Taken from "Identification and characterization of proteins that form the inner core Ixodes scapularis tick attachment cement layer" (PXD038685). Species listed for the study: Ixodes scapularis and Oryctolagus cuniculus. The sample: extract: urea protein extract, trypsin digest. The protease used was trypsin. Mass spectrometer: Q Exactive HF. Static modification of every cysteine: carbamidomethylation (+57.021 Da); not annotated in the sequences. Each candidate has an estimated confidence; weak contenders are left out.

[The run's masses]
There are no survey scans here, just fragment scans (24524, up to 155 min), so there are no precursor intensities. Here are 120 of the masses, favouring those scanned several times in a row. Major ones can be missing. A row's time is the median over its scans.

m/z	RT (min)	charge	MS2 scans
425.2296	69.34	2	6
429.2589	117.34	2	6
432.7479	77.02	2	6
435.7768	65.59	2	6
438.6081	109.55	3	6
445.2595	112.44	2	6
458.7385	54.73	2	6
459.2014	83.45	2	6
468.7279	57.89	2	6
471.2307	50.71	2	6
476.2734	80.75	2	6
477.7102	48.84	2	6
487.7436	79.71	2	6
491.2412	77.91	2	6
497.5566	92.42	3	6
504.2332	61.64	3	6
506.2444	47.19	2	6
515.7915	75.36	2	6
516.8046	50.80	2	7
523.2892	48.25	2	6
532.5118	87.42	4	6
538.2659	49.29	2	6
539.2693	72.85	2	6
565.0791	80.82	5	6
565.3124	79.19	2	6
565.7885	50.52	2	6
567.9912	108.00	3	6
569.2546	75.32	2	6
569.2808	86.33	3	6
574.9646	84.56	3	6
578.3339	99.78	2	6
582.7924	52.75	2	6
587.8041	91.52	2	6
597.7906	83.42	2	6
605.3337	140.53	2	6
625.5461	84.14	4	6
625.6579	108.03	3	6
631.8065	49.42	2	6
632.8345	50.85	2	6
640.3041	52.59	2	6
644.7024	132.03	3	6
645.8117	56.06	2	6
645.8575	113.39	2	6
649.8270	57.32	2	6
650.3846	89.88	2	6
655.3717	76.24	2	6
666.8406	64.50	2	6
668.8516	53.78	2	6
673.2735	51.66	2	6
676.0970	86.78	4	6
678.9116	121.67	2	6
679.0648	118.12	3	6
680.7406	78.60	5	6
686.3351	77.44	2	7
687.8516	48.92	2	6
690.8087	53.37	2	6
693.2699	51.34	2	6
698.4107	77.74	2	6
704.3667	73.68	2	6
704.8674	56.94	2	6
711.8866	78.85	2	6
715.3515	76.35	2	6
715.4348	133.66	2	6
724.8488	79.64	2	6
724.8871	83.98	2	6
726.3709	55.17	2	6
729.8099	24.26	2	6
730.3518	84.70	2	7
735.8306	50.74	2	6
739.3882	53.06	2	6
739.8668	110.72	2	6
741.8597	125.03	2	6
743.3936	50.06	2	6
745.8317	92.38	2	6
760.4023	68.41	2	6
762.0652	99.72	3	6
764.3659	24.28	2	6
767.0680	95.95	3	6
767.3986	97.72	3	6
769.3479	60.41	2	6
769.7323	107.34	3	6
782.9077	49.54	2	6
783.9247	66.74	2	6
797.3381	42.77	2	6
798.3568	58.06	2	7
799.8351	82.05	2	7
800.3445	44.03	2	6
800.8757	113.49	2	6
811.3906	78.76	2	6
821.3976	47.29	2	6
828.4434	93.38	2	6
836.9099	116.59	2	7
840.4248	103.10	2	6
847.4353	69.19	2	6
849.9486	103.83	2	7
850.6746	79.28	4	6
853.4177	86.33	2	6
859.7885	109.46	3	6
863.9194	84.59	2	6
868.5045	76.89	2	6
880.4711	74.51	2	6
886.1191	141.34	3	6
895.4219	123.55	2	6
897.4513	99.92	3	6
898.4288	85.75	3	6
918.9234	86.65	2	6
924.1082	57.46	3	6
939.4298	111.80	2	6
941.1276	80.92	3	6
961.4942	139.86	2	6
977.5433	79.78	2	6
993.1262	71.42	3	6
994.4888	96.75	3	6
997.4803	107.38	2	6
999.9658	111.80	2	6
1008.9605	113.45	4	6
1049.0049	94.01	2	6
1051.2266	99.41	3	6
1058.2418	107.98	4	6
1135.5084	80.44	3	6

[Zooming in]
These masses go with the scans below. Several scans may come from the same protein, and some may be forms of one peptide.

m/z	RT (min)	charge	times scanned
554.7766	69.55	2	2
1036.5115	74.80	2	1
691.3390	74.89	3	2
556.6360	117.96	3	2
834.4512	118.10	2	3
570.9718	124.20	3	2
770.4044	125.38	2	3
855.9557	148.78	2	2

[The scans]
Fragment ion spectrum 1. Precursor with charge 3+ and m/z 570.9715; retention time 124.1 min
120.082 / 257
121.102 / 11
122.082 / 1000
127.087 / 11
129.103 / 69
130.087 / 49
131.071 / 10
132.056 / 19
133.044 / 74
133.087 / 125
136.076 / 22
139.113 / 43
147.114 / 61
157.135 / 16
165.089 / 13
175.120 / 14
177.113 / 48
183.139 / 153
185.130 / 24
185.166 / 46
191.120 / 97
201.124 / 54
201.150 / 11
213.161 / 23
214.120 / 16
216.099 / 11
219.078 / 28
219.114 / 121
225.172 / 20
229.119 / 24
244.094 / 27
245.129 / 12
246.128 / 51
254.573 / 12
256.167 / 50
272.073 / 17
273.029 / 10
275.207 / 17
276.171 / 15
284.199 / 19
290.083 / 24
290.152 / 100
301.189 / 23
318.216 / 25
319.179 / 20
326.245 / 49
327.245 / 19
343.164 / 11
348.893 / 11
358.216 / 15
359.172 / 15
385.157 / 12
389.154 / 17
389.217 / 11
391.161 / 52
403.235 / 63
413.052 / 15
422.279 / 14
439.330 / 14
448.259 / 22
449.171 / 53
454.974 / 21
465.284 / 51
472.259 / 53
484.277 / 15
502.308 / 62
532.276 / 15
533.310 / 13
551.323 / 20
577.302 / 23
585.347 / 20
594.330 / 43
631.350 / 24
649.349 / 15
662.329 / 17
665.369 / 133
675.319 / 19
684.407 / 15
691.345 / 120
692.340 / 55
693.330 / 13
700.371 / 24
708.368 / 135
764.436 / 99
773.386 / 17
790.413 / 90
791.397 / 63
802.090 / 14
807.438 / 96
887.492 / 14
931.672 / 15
Leading candidate: FAALVECIVNEFK(+43.01)K, probability 0.90
Source protein: Putative conserved secreted protein (A0A4D5RMX9)
Peak assignments:
imm F	120.08
y1-H2O	129.10
y1-NH3	130.09
imm C(cam)	133.04
y1	147.11
a2	191.12
b2	219.11
int(AAL)	256.17
int(ALV)	284.20
b3	290.15
y2-NH3	301.19
y2	318.22
int(VNE)	343.16
int(VEC)	389.15
int(NEF)	391.16
b4	403.24
y3-NH3	448.26
y3	465.28
b5	502.31
y8-NH3 2+	532.28
y4-NH3	577.30
y4	594.33
b6	631.35
y5-NH3	691.35
y5	708.37
y6-NH3	790.41
y6	807.44

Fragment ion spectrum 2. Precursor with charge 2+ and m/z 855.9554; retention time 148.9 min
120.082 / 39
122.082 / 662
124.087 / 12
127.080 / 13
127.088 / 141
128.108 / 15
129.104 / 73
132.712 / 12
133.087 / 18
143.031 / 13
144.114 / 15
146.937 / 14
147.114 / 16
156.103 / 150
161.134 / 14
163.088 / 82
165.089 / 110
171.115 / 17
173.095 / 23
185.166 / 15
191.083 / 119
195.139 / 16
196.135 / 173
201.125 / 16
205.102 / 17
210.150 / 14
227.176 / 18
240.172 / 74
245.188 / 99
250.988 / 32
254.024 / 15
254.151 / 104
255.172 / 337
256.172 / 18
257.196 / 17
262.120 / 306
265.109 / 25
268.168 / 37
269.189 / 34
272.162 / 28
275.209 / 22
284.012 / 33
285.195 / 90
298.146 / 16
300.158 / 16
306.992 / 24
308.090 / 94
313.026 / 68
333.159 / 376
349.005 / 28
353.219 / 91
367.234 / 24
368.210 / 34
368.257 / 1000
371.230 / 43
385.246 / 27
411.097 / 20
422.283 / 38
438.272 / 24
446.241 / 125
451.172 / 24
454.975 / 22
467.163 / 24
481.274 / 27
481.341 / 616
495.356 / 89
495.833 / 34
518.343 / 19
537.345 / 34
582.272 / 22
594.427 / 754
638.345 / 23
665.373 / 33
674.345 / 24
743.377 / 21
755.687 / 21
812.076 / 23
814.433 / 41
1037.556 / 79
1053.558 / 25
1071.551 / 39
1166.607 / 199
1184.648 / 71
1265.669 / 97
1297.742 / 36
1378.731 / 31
Leading candidate: (+43.01)-FAALVECIVNEFKK, probability 0.90
Source protein: Putative conserved secreted protein (A0A4D5RMX9)
Peak assignments:
imm F	120.08
y1-H2O	129.10
y1	147.11
a1	163.09
b1	191.08
b2	262.12
y2	275.21
b3	333.16
y3	422.28
b4	446.24
y5	665.37
b6	674.35
y8	1037.56
y9	1166.61
y10	1265.67
y11	1378.73

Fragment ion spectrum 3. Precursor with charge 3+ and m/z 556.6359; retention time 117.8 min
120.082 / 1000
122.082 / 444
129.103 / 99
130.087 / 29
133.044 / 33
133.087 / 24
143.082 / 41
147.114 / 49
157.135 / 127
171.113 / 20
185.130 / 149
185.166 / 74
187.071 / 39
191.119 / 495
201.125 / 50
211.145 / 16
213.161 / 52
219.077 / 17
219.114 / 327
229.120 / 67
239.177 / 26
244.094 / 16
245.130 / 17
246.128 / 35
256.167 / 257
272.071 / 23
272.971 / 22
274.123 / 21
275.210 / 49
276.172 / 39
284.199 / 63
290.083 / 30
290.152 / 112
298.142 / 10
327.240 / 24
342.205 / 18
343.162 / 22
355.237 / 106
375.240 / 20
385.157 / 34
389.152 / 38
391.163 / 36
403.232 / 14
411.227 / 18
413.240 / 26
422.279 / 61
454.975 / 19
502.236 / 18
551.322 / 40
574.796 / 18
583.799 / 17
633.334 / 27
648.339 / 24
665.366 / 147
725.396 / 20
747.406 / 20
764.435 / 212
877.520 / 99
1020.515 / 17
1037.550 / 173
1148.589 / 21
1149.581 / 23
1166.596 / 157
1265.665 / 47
Relative to scan 1, the neutral mass is about 43.01 Da lighter. The peaks in common include scan 1's b2, b3, b4 and y1. Shifted by that mass: scan 1's y2 to 275.21, y3 to 422.28, y4 to 551.32, y5 to 665.37, y6 to 764.44.
Leading candidate: FAALVECIVNEFKK, probability 0.99
Source protein: Putative conserved secreted protein (A0A4D5RMX9)
Peak assignments:
imm F	120.08
y1-H2O	129.10
y1-NH3	130.09
imm C(cam)	133.04
int(AA)	143.08
y1	147.11
int(AL-CO)	157.14
int(AL)	185.13
int(LV-CO)	185.17
a2	191.12
int(VE-CO)	201.13
int(LV)	213.16
b2	219.11
int(VE)	229.12
int(NE)	244.09
int(CI-CO)	246.13
int(AAL)	256.17
int(EC-H2O)	272.07
int(CI)	274.12
y2	275.21
int(FK)	276.17
int(ALV)	284.20
int(EC)	290.08
b3	290.15
int(LVE)	342.21
int(VNE)	343.16
int(AALV)	355.24
a4	375.24
int(VEC)	389.15
int(NEF)	391.16
b4	403.23
int(ALVE)	413.24
y3	422.28
int(LVEC)	502.24
y4	551.32
y9-H2O 2+	574.80
y9 2+	583.80
y10 2+	633.33
y5-NH3	648.34
y5	665.37
y12 2+	725.40
y6-NH3	747.41
y6	764.44
y7	877.52
y8	1037.55
y9-H2O	1148.59
y9	1166.60
y10	1265.67

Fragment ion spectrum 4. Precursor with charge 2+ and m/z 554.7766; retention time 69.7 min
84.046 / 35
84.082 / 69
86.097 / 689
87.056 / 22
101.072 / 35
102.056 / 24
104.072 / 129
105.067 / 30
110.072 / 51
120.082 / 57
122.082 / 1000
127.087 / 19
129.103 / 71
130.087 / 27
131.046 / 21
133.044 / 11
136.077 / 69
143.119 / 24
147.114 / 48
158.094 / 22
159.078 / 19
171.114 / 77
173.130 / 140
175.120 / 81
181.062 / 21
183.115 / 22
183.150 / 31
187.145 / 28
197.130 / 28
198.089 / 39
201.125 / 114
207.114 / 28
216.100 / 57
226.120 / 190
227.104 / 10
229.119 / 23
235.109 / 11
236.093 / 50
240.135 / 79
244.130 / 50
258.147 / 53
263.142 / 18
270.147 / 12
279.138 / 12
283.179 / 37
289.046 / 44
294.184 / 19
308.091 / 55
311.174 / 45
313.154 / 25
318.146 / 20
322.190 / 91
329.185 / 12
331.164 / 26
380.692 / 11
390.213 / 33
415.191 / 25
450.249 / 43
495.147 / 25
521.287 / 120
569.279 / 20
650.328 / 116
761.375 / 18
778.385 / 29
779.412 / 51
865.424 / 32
Leading candidate: (+43.01)-SLSQEAQFR, probability 0.90
Source protein: Putative conserved secreted protein (A0A4D5RMX9)
Peak assignments:
imm E-H2O	84.05
imm L/I	86.10
imm Q	101.07
imm E	102.06
imm F	120.08
b1	131.05
y1-NH3	158.09
y1	175.12
b2-H2O	226.12
b2	244.13
int(LSQ-H2O)	311.17
b3-H2O	313.15
y2	322.19
int(LSQ)	329.19
b3	331.16
y6-H2O 2+	380.69
y3	450.25
y4	521.29
y5	650.33
y6	778.39
y7	865.42

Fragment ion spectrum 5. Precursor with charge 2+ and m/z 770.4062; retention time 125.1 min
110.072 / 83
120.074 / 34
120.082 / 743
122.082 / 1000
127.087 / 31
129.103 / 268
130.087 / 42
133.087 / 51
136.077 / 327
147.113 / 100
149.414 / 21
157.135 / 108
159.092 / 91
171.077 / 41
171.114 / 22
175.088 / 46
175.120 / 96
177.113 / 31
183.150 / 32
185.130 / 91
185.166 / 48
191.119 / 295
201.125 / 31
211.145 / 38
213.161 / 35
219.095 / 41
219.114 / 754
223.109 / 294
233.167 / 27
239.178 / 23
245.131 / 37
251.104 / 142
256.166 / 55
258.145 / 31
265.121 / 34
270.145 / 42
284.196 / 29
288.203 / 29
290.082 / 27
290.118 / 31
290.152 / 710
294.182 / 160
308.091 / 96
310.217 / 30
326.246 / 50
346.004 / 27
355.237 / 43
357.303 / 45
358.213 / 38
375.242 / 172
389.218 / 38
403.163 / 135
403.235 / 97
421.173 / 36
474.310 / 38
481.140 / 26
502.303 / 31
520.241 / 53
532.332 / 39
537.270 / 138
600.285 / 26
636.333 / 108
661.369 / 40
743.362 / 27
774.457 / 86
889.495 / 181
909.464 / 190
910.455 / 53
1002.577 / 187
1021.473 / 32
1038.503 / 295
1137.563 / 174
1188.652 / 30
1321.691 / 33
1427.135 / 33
Against scan 3, this peptide measures about 128.09 Da lighter. Shared peaks include that scan's b2, b3, b4 and y1. Shifted by that mass: scan 3's y5 to 537.27 (y4 here), y6 to 636.33 (y5 here), y8 to 909.46 (y7 here), y9 to 1038.50 (y8 here), y10 to 1137.56 (y9 here).
Leading candidate: FAALVECIVNEFK, probability 0.99
Source protein: Putative conserved secreted protein (A0A4D5RMX9)
Peak assignments:
imm F	120.08
y1-H2O	129.10
y1-NH3	130.09
y1	147.11
int(AL-CO)	157.14
int(AL)	185.13
int(LV-CO)	185.17
a2	191.12
int(LV)	213.16
b2	219.11
int(AAL)	256.17
int(ALV)	284.20
int(EC)	290.08
b3	290.15
y2	294.18
int(AALV)	355.24
a4	375.24
b4	403.24
a5	474.31
b5	502.30
y4-NH3	520.24
y4	537.27
y5	636.33
y7	909.46
y8-NH3	1021.47
y8	1038.50
y9	1137.56
y11	1321.69

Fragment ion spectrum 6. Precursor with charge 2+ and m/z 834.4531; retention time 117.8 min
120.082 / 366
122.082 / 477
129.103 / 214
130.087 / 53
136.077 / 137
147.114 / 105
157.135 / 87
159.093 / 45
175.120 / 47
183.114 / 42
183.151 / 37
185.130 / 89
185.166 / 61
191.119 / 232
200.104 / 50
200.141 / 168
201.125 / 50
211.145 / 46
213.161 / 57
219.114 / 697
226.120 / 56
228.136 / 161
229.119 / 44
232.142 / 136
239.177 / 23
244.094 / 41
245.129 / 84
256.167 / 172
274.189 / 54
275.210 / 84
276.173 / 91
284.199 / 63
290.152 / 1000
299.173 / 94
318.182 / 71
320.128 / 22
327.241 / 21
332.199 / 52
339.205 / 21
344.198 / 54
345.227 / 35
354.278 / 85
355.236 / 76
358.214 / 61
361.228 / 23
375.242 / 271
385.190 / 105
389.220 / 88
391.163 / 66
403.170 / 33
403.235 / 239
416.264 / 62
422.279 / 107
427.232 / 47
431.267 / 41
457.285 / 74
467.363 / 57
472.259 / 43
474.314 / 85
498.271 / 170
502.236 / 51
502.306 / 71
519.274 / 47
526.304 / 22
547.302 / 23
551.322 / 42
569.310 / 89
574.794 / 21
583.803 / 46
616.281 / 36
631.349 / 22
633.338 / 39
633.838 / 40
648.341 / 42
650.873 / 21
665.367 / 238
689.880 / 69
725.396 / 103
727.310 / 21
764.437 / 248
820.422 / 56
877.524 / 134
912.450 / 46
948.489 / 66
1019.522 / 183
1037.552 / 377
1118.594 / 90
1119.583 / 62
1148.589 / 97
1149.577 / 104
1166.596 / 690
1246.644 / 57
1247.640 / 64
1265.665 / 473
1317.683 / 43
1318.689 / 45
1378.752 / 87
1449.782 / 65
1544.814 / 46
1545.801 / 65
Same neutral mass as scan 3, at another charge and at about the same time. Recurring here: scan 3's y6, y7, y8, y9, y9 2+, y10, y10 2+ and y12 2+.
Leading candidate: FAALVECIVNEFKK, probability 0.99
Source protein: Putative conserved secreted protein (A0A4D5RMX9)
Peak assignments:
imm F	120.08
y1-H2O	129.10
y1-NH3	130.09
y1	147.11
int(AL-CO)	157.14
int(AL)	185.13
int(LV-CO)	185.17
a2	191.12
int(VE-CO)	201.13
int(LV)	213.16
b2	219.11
int(VE)	229.12
int(NE)	244.09
int(AAL)	256.17
y2	275.21
int(FK)	276.17
int(ALV)	284.20
b3	290.15
int(AALV)	355.24
a4	375.24
int(NEF)	391.16
int(ECI)	403.17
b4	403.24
y3	422.28
a5	474.31
int(LVEC)	502.24
b5	502.31
y4	551.32
y9-H2O 2+	574.79
y9 2+	583.80
b6	631.35
y10 2+	633.34
y10 2+ 13C	633.84
y5-NH3	648.34
y5	665.37
y11 2+	689.88
y12 2+	725.40
y6	764.44
y7	877.52
y8	1037.55
y9-H2O	1148.59
y9-NH3	1149.58
y9	1166.60
y10	1265.67
y11	1378.75
y12	1449.78

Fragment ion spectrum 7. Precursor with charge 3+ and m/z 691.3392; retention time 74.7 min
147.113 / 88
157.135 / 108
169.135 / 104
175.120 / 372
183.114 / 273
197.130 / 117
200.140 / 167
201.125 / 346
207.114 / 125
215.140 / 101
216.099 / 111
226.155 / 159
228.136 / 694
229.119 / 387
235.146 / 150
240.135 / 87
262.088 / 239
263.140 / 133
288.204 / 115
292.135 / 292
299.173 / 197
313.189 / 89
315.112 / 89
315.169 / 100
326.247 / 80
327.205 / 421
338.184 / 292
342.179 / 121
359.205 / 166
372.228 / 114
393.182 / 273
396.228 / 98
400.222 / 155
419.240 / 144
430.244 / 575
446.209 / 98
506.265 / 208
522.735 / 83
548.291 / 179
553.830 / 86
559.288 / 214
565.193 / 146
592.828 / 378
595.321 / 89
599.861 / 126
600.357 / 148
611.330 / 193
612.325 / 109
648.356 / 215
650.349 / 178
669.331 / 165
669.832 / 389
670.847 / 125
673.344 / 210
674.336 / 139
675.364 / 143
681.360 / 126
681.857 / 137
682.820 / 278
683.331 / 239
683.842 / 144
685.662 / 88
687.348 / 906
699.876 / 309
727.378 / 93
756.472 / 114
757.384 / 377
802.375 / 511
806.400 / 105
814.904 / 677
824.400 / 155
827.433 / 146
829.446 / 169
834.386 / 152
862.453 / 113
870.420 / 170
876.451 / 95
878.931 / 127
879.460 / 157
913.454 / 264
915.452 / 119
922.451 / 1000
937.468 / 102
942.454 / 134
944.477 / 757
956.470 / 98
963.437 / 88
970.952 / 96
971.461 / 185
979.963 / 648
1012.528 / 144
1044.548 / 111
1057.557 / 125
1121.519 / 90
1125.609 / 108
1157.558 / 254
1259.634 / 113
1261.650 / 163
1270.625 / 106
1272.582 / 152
Leading candidate: IDSQDDVDRIIDQEAPSR, probability 0.99
Source protein: Putative conserved secreted protein (A0A4D5RMX9)
Peak assignments:
y1	175.12
a2	201.13
y4-NH3 2+	207.11
int(SQ)	216.10
b2	229.12
y3-NH3	342.18
y3	359.21
y7-NH3 2+	393.18
y4	430.24
y9-NH3 2+	506.27
b9 2+	522.74
y5	559.29
y10 2+	592.83
y6-H2O	669.33
parent-NH3 3+	685.66
y6	687.35
y12 2+	699.88
y13 2+	757.38
y7	802.38
y14-NH3 2+	806.40
y14 2+	814.90
y15-NH3 2+	870.42
y15 2+	878.93
y16-H2O 2+	913.45
y8	915.45
y16 2+	922.45
y17-H2O 2+	970.95
y17-NH3 2+	971.46
y17 2+	979.96
b10	1157.56
b11	1270.63

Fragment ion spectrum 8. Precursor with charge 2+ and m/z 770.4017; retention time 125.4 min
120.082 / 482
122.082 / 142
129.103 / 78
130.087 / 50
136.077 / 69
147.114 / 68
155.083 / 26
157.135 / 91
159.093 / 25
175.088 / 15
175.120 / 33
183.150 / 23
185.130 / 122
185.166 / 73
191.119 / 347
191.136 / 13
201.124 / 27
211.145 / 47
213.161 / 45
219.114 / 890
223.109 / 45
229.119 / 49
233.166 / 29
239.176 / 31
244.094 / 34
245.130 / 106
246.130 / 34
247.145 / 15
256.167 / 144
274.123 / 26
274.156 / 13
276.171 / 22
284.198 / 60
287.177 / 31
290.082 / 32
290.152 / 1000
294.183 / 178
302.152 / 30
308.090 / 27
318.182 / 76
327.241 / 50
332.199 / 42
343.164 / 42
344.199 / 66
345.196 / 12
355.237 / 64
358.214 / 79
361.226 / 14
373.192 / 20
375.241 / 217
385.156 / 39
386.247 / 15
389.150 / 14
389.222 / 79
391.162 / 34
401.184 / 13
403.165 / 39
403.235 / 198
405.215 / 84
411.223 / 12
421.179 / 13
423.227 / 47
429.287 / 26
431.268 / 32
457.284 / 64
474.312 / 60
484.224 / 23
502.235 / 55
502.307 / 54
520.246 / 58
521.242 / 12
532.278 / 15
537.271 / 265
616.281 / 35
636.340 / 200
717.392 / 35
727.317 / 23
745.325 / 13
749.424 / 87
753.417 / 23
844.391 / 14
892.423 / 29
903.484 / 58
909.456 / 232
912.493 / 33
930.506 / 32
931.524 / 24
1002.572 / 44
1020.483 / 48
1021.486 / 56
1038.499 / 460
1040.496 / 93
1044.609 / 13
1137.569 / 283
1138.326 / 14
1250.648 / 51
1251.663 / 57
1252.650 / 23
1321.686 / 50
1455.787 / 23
Same precursor as scan 5 and at about the same time. Shared peaks include scan 5's y1, y2, y4, y5, y7, y8, y9 and y11.
Leading candidate: FAALVECIVNEFK, probability 0.99
Source protein: Putative conserved secreted protein (A0A4D5RMX9)
Peak assignments:
imm F	120.08
y1-H2O	129.10
y1-NH3	130.09
y1	147.11
int(AL-CO)	157.14
int(AL)	185.13
int(LV-CO)	185.17
a2	191.12
int(VE-CO)	201.12
int(LV)	213.16
b2	219.11
int(VE)	229.12
int(NE)	244.09
int(CI-CO)	246.13
int(AAL)	256.17
int(CI)	274.12
y2-H2O	276.17
int(ALV)	284.20
int(EC)	290.08
b3	290.15
y2	294.18
int(VNE)	343.16
int(AALV)	355.24
int(CIV)	373.19
a4	375.24
int(ECI-H2O)	385.16
int(VEC)	389.15
int(NEF)	391.16
int(ECI)	403.17
b4	403.24
y3-H2O	405.22
y3	423.23
a5	474.31
int(LVEC)	502.24
b5	502.31
y4-NH3	520.25
y4	537.27
y5	636.34
y6	749.42
y7-NH3	892.42
y7	909.46
y8-H2O	1020.48
y8-H2O 13C	1021.49
y8	1038.50
y9	1137.57
y10	1250.65
y11	1321.69

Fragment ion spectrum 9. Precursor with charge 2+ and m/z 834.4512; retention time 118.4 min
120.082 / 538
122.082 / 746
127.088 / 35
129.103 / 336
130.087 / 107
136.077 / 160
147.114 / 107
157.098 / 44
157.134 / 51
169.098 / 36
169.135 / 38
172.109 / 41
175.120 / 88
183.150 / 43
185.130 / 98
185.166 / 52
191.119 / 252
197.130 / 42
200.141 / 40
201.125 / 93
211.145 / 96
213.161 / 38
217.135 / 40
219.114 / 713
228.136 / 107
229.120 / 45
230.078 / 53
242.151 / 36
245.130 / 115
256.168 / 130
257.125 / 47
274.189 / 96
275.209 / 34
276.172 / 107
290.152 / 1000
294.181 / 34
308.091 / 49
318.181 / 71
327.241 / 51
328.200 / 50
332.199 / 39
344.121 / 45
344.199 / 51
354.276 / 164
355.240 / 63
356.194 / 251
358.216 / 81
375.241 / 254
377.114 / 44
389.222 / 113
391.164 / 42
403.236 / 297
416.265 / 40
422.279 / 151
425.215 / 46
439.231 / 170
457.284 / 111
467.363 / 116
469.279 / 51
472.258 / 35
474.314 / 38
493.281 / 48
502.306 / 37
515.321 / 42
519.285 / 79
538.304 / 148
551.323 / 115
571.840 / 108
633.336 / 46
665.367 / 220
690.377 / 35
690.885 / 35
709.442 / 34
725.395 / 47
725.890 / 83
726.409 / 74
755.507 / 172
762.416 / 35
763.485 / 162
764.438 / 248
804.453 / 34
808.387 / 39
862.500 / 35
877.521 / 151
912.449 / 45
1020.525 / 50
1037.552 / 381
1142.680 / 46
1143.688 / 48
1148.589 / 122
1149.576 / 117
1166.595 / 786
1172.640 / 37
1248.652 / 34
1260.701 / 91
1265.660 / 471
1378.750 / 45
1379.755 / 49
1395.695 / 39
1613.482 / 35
Same neutral mass as scan 3, at another charge. Recurring here: that scan's y5, y6, y7, y8, y9, y10, y10 2+ and y12 2+.
Leading candidate: FAALVECIVNEFKK, probability 0.99
Source protein: Putative conserved secreted protein (A0A4D5RMX9)
Peak assignments:
imm F	120.08
y1-H2O	129.10
y1-NH3	130.09
y1	147.11
int(AL-CO)	157.13
int(AL)	185.13
int(LV-CO)	185.17
a2	191.12
int(VE-CO)	201.13
int(LV)	213.16
b2	219.11
int(VE)	229.12
int(AAL)	256.17
y2	275.21
int(FK)	276.17
b3	290.15
a4	375.24
int(NEF)	391.16
b4	403.24
y3	422.28
a5	474.31
b5	502.31
y8 2+	519.29
y4	551.32
y10 2+	633.34
y5	665.37
y12 2+	725.40
y6	764.44
y7	877.52
y8-NH3	1020.53
y8	1037.55
y9-H2O	1148.59
y9-NH3	1149.58
y9	1166.60
y10	1265.66
y11	1378.75
y11 13C	1379.76

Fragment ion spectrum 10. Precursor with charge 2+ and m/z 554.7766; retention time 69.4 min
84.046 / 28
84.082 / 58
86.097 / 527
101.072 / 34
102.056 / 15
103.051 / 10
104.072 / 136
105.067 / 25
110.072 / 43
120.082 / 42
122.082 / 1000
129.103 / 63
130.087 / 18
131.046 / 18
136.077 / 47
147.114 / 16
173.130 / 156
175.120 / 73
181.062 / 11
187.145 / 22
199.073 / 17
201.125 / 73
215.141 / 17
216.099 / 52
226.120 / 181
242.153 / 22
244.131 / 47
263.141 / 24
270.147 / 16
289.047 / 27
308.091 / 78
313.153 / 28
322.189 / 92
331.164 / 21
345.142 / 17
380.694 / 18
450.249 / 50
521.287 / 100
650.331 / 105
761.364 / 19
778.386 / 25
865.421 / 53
Same precursor as scan 4 and at about the same time. Recurring here: scan 4's b3, y1, y2, y3, y4, y5, y6 and y7.
Leading candidate: (+43.01)-SLSQEAQFR, probability 0.90
Source protein: Putative conserved secreted protein (A0A4D5RMX9)
Peak assignments:
imm E-H2O	84.05
imm L/I	86.10
imm Q	101.07
imm E	102.06
a1	103.05
imm F	120.08
b1	131.05
int(LS-CO)	173.13
y1	175.12
int(LS)	201.13
int(SQ)	216.10
b2-H2O	226.12
b2	244.13
b3-H2O	313.15
y2	322.19
b3	331.16
int(SQE)	345.14
y6-H2O 2+	380.69
y3	450.25
y4	521.29
y5	650.33
y6-NH3	761.36
y6	778.39
y7	865.42

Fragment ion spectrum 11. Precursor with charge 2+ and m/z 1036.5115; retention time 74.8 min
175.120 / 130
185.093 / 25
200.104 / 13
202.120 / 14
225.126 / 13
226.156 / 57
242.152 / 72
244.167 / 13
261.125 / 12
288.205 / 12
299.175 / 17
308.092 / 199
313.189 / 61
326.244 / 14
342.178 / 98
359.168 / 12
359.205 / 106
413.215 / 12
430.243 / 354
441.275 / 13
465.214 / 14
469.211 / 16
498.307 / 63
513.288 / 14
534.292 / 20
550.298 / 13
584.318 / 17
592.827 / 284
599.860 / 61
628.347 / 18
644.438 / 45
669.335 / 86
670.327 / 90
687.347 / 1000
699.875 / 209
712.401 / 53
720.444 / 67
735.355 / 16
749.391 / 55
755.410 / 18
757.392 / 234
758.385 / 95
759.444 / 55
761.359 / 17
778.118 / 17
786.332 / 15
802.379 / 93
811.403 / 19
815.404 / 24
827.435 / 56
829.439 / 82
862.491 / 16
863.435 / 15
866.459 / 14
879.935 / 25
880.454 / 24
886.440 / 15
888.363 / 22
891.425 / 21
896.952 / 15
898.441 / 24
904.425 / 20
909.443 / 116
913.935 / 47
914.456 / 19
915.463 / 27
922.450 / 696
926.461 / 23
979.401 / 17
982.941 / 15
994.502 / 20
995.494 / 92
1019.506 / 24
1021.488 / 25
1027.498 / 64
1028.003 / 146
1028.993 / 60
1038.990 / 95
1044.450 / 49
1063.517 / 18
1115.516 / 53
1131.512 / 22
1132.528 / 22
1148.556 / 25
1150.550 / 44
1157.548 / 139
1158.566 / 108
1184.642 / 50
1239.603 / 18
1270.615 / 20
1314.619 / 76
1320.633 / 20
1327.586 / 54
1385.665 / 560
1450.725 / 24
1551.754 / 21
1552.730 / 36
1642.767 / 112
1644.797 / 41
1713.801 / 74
Same neutral mass as scan 7, in a different charge state and at about the same time. Shared peaks include that scan's y4, y6, y7, y8, y10 2+, y12 2+, y13 2+ and y16 2+.
Leading candidate: IDSQDDVDRIIDQEAPSR, probability 0.90
Source protein: Putative conserved secreted protein (A0A4D5RMX9)
Peak assignments:
y1	175.12
int(PS)	185.09
y3-NH3	342.18
y3	359.21
y4-NH3	413.22
y4	430.24
int(DRII)	498.31
y10-NH3 2+	584.32
y10 2+	592.83
y6-H2O	669.34
y6-NH3	670.33
y6	687.35
y12 2+	699.88
y13 2+	757.39
y7	802.38
b8	888.36
y8-NH3	898.44
y16-NH3 2+	913.94
y8	915.46
y16 2+	922.45
parent-H2O 2+	1027.50
parent-NH3 2+	1028.00
b10	1157.55
y10	1184.64
b12	1385.67
b14	1642.77
b15	1713.80

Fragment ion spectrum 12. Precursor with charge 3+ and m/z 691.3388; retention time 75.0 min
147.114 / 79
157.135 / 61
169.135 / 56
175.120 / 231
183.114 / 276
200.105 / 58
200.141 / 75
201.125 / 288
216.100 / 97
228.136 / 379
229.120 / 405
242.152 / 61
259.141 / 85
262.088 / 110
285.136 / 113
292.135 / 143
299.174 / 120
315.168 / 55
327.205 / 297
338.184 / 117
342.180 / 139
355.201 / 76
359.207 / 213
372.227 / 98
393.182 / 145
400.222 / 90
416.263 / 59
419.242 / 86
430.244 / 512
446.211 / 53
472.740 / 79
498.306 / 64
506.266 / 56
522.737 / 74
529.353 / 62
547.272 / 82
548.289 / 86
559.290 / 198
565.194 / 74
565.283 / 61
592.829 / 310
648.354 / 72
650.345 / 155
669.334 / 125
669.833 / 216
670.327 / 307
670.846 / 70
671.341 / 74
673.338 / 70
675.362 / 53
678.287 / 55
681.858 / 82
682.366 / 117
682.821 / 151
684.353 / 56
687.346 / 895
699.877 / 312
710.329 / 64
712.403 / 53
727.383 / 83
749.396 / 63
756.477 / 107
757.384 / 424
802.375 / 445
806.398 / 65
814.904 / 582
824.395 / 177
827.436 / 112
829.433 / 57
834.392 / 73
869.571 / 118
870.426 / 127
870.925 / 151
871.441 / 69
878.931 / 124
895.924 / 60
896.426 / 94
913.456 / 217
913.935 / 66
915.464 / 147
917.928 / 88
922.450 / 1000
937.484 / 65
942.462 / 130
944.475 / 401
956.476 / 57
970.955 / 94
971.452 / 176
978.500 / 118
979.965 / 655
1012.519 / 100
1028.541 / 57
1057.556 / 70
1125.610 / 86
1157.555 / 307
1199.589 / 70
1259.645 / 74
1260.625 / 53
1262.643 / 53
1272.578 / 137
Same precursor as scan 7 and at about the same time. Recurring here: scan 7's y8, y10 2+, y12 2+, y13 2+, y14 2+, y15 2+, y16 2+ and y17 2+.
Leading candidate: IDSQDDVDRIIDQEAPSR, probability 0.99
Source protein: Putative conserved secreted protein (A0A4D5RMX9)
Peak assignments:
y1	175.12
a2	201.13
int(SQ)	216.10
b2	229.12
y3-NH3	342.18
y3	359.21
y7-NH3 2+	393.18
y4	430.24
int(DRII)	498.31
y9-NH3 2+	506.27
b9 2+	522.74
y5	559.29
y10 2+	592.83
y11 2+	650.35
y6-H2O	669.33
y6-NH3	670.33
y6	687.35
y12 2+	699.88
y13 2+	757.38
y7	802.38
y14-NH3 2+	806.40
y14 2+	814.90
y15-NH3 2+	870.43
y15-NH3 2+ 13C	870.93
y15 2+	878.93
y16-H2O 2+	913.46
y16-NH3 2+	913.94
y8	915.46
y16 2+	922.45
y17-H2O 2+	970.96
y17-NH3 2+	971.45
y17 2+	979.97
y9	1028.54
b10	1157.56

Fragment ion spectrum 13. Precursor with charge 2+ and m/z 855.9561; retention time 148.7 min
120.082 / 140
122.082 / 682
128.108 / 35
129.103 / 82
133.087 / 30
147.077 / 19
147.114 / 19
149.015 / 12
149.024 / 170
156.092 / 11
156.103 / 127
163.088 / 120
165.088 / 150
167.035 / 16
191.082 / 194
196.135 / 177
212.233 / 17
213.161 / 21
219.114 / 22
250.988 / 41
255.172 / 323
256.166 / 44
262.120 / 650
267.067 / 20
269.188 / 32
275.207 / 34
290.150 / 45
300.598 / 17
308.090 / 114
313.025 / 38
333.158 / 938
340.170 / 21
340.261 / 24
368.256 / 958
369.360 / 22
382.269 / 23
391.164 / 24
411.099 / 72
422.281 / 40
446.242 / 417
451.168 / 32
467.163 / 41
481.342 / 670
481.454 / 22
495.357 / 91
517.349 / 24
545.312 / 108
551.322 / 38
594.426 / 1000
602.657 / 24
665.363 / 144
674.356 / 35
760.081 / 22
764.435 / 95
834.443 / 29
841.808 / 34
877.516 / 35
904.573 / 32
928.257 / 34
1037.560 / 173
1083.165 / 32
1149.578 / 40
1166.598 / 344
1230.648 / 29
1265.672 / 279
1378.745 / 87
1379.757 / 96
The same precursor as scan 2 and at about the same time. Shared peaks include scan 2's y1, y2, y3, y5, y8, y9, y10 and y11.
Leading candidate: (+43.01)-FAALVECIVNEFKK, probability 0.90
Source protein: Putative conserved secreted protein (A0A4D5RMX9)
Peak assignments:
imm F	120.08
y1-H2O	129.10
y1	147.11
a1	163.09
b1	191.08
int(LV)	213.16
int(AAL)	256.17
b2	262.12
y2	275.21
b3	333.16
int(NEF)	391.16
y3	422.28
b4	446.24
b5	545.31
y4	551.32
y5	665.36
b6	674.36
y6	764.44
y7	877.52
y8	1037.56
y9-NH3	1149.58
y9	1166.60
y10	1265.67
y11	1378.75
y11 13C	1379.76

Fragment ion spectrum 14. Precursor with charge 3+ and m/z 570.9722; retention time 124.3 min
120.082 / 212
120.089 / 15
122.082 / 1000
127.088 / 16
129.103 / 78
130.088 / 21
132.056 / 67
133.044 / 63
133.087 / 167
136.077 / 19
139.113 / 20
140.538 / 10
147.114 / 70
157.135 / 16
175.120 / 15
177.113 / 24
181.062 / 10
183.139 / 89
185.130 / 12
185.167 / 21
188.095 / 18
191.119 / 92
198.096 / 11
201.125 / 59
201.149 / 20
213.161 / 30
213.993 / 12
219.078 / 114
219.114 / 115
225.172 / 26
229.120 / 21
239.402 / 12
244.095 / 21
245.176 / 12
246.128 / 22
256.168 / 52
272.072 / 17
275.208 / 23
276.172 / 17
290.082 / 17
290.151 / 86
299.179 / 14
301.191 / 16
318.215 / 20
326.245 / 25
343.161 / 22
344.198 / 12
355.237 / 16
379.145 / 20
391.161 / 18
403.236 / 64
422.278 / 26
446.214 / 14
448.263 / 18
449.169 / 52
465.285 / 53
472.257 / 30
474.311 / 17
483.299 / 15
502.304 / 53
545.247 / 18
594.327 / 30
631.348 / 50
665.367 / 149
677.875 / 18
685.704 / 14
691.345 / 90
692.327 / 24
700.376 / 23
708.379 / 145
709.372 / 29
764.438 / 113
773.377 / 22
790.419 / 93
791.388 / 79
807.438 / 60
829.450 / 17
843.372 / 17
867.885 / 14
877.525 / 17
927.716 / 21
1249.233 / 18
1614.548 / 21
The same precursor as scan 1 and at about the same time. Recurring here: that scan's b4, b5, b6, y1, y2, y3, y4 and y6.
Leading candidate: FAALVECIVNEFK(+43.01)K, probability 0.90
Source protein: Putative conserved secreted protein (A0A4D5RMX9)
Peak assignments:
imm F	120.08
y1-H2O	129.10
y1-NH3	130.09
imm C(cam)	133.04
y1	147.11
a2	191.12
b2	219.11
int(AAL)	256.17
b3	290.15
y2-NH3	301.19
y2	318.22
int(VNE)	343.16
int(AALV)	355.24
int(NEF)	391.16
b4	403.24
y3	465.29
a5	474.31
b5	502.30
y4	594.33
b6	631.35
y5-NH3	691.35
y6-NH3	790.42
y6	807.44

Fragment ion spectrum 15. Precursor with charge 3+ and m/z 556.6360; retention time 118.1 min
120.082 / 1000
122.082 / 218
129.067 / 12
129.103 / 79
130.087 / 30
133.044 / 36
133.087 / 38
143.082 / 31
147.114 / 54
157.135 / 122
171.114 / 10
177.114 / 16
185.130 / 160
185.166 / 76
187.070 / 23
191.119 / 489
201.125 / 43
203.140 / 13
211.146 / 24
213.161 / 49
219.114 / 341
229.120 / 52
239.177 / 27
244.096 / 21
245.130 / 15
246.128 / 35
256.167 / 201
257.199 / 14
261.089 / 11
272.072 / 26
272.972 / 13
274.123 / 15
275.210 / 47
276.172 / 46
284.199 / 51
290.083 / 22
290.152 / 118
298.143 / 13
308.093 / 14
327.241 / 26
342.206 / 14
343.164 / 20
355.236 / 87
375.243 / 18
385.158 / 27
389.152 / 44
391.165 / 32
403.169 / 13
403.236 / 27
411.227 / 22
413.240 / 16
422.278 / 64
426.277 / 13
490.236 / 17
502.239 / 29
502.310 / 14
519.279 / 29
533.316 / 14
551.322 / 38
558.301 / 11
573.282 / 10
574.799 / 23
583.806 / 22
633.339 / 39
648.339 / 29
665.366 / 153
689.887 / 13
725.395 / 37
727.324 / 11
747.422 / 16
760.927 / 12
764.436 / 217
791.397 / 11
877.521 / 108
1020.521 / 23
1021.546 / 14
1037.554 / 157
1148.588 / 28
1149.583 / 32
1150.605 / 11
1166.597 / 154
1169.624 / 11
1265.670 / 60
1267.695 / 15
Same precursor as scan 3 and at about the same time. Shared peaks include that scan's y6, y7, y8, y9, y9 2+, y10, y10 2+ and y12 2+.
Leading candidate: FAALVECIVNEFKK, probability 0.99
Source protein: Putative conserved secreted protein (A0A4D5RMX9)
Peak assignments:
imm F	120.08
y1-H2O	129.10
y1-NH3	130.09
imm C(cam)	133.04
int(AA)	143.08
y1	147.11
int(AL-CO)	157.14
int(AL)	185.13
int(LV-CO)	185.17
a2	191.12
int(VE-CO)	201.13
int(LV)	213.16
b2	219.11
int(VE)	229.12
int(NE)	244.10
int(CI-CO)	246.13
int(AAL)	256.17
y2-H2O	257.20
int(EC-H2O)	272.07
int(CI)	274.12
y2	275.21
int(FK)	276.17
int(ALV)	284.20
int(EC)	290.08
b3	290.15
int(LVE)	342.21
int(VNE)	343.16
int(AALV)	355.24
a4	375.24
int(ECI-H2O)	385.16
int(VEC)	389.15
int(NEF)	391.17
int(ECI)	403.17
b4	403.24
int(ALVE)	413.24
y3	422.28
int(VNEF)	490.24
int(LVEC)	502.24
b5	502.31
y8 2+	519.28
y4-H2O	533.32
y4	551.32
y9-H2O 2+	574.80
y9 2+	583.81
y10 2+	633.34
y5-NH3	648.34
y5	665.37
y12 2+	725.40
y6	764.44
y7	877.52
y8-NH3	1020.52
y8	1037.55
y9-H2O	1148.59
y9-H2O 13C	1149.58
y9	1166.60
y10	1265.67

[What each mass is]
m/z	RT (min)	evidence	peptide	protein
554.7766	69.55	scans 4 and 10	(+43.01)-SLSQEAQFR	Putative conserved secreted protein (A0A4D5RMX9)
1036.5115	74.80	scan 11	IDSQDDVDRIIDQEAPSR	Putative conserved secreted protein (A0A4D5RMX9)
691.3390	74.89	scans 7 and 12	IDSQDDVDRIIDQEAPSR	Putative conserved secreted protein (A0A4D5RMX9)
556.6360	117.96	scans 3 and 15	FAALVECIVNEFKK	Putative conserved secreted protein (A0A4D5RMX9)
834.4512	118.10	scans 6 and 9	FAALVECIVNEFKK	Putative conserved secreted protein (A0A4D5RMX9)
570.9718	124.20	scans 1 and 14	FAALVECIVNEFK(+43.01)K	Putative conserved secreted protein (A0A4D5RMX9)
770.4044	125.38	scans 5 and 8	FAALVECIVNEFK	Putative conserved secreted protein (A0A4D5RMX9)
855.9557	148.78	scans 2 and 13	(+43.01)-FAALVECIVNEFKK	Putative conserved secreted protein (A0A4D5RMX9)

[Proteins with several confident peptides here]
- Scans 1, 2, 3, 4, 5, 6, 7, 8, 9, 10, 11, 12, 13, 14 and 15: 4 peptides of Putative conserved secreted protein (A0A4D5RMX9). These scans cover residues 26-34, 69-86 and 96-109 of its 117 residues.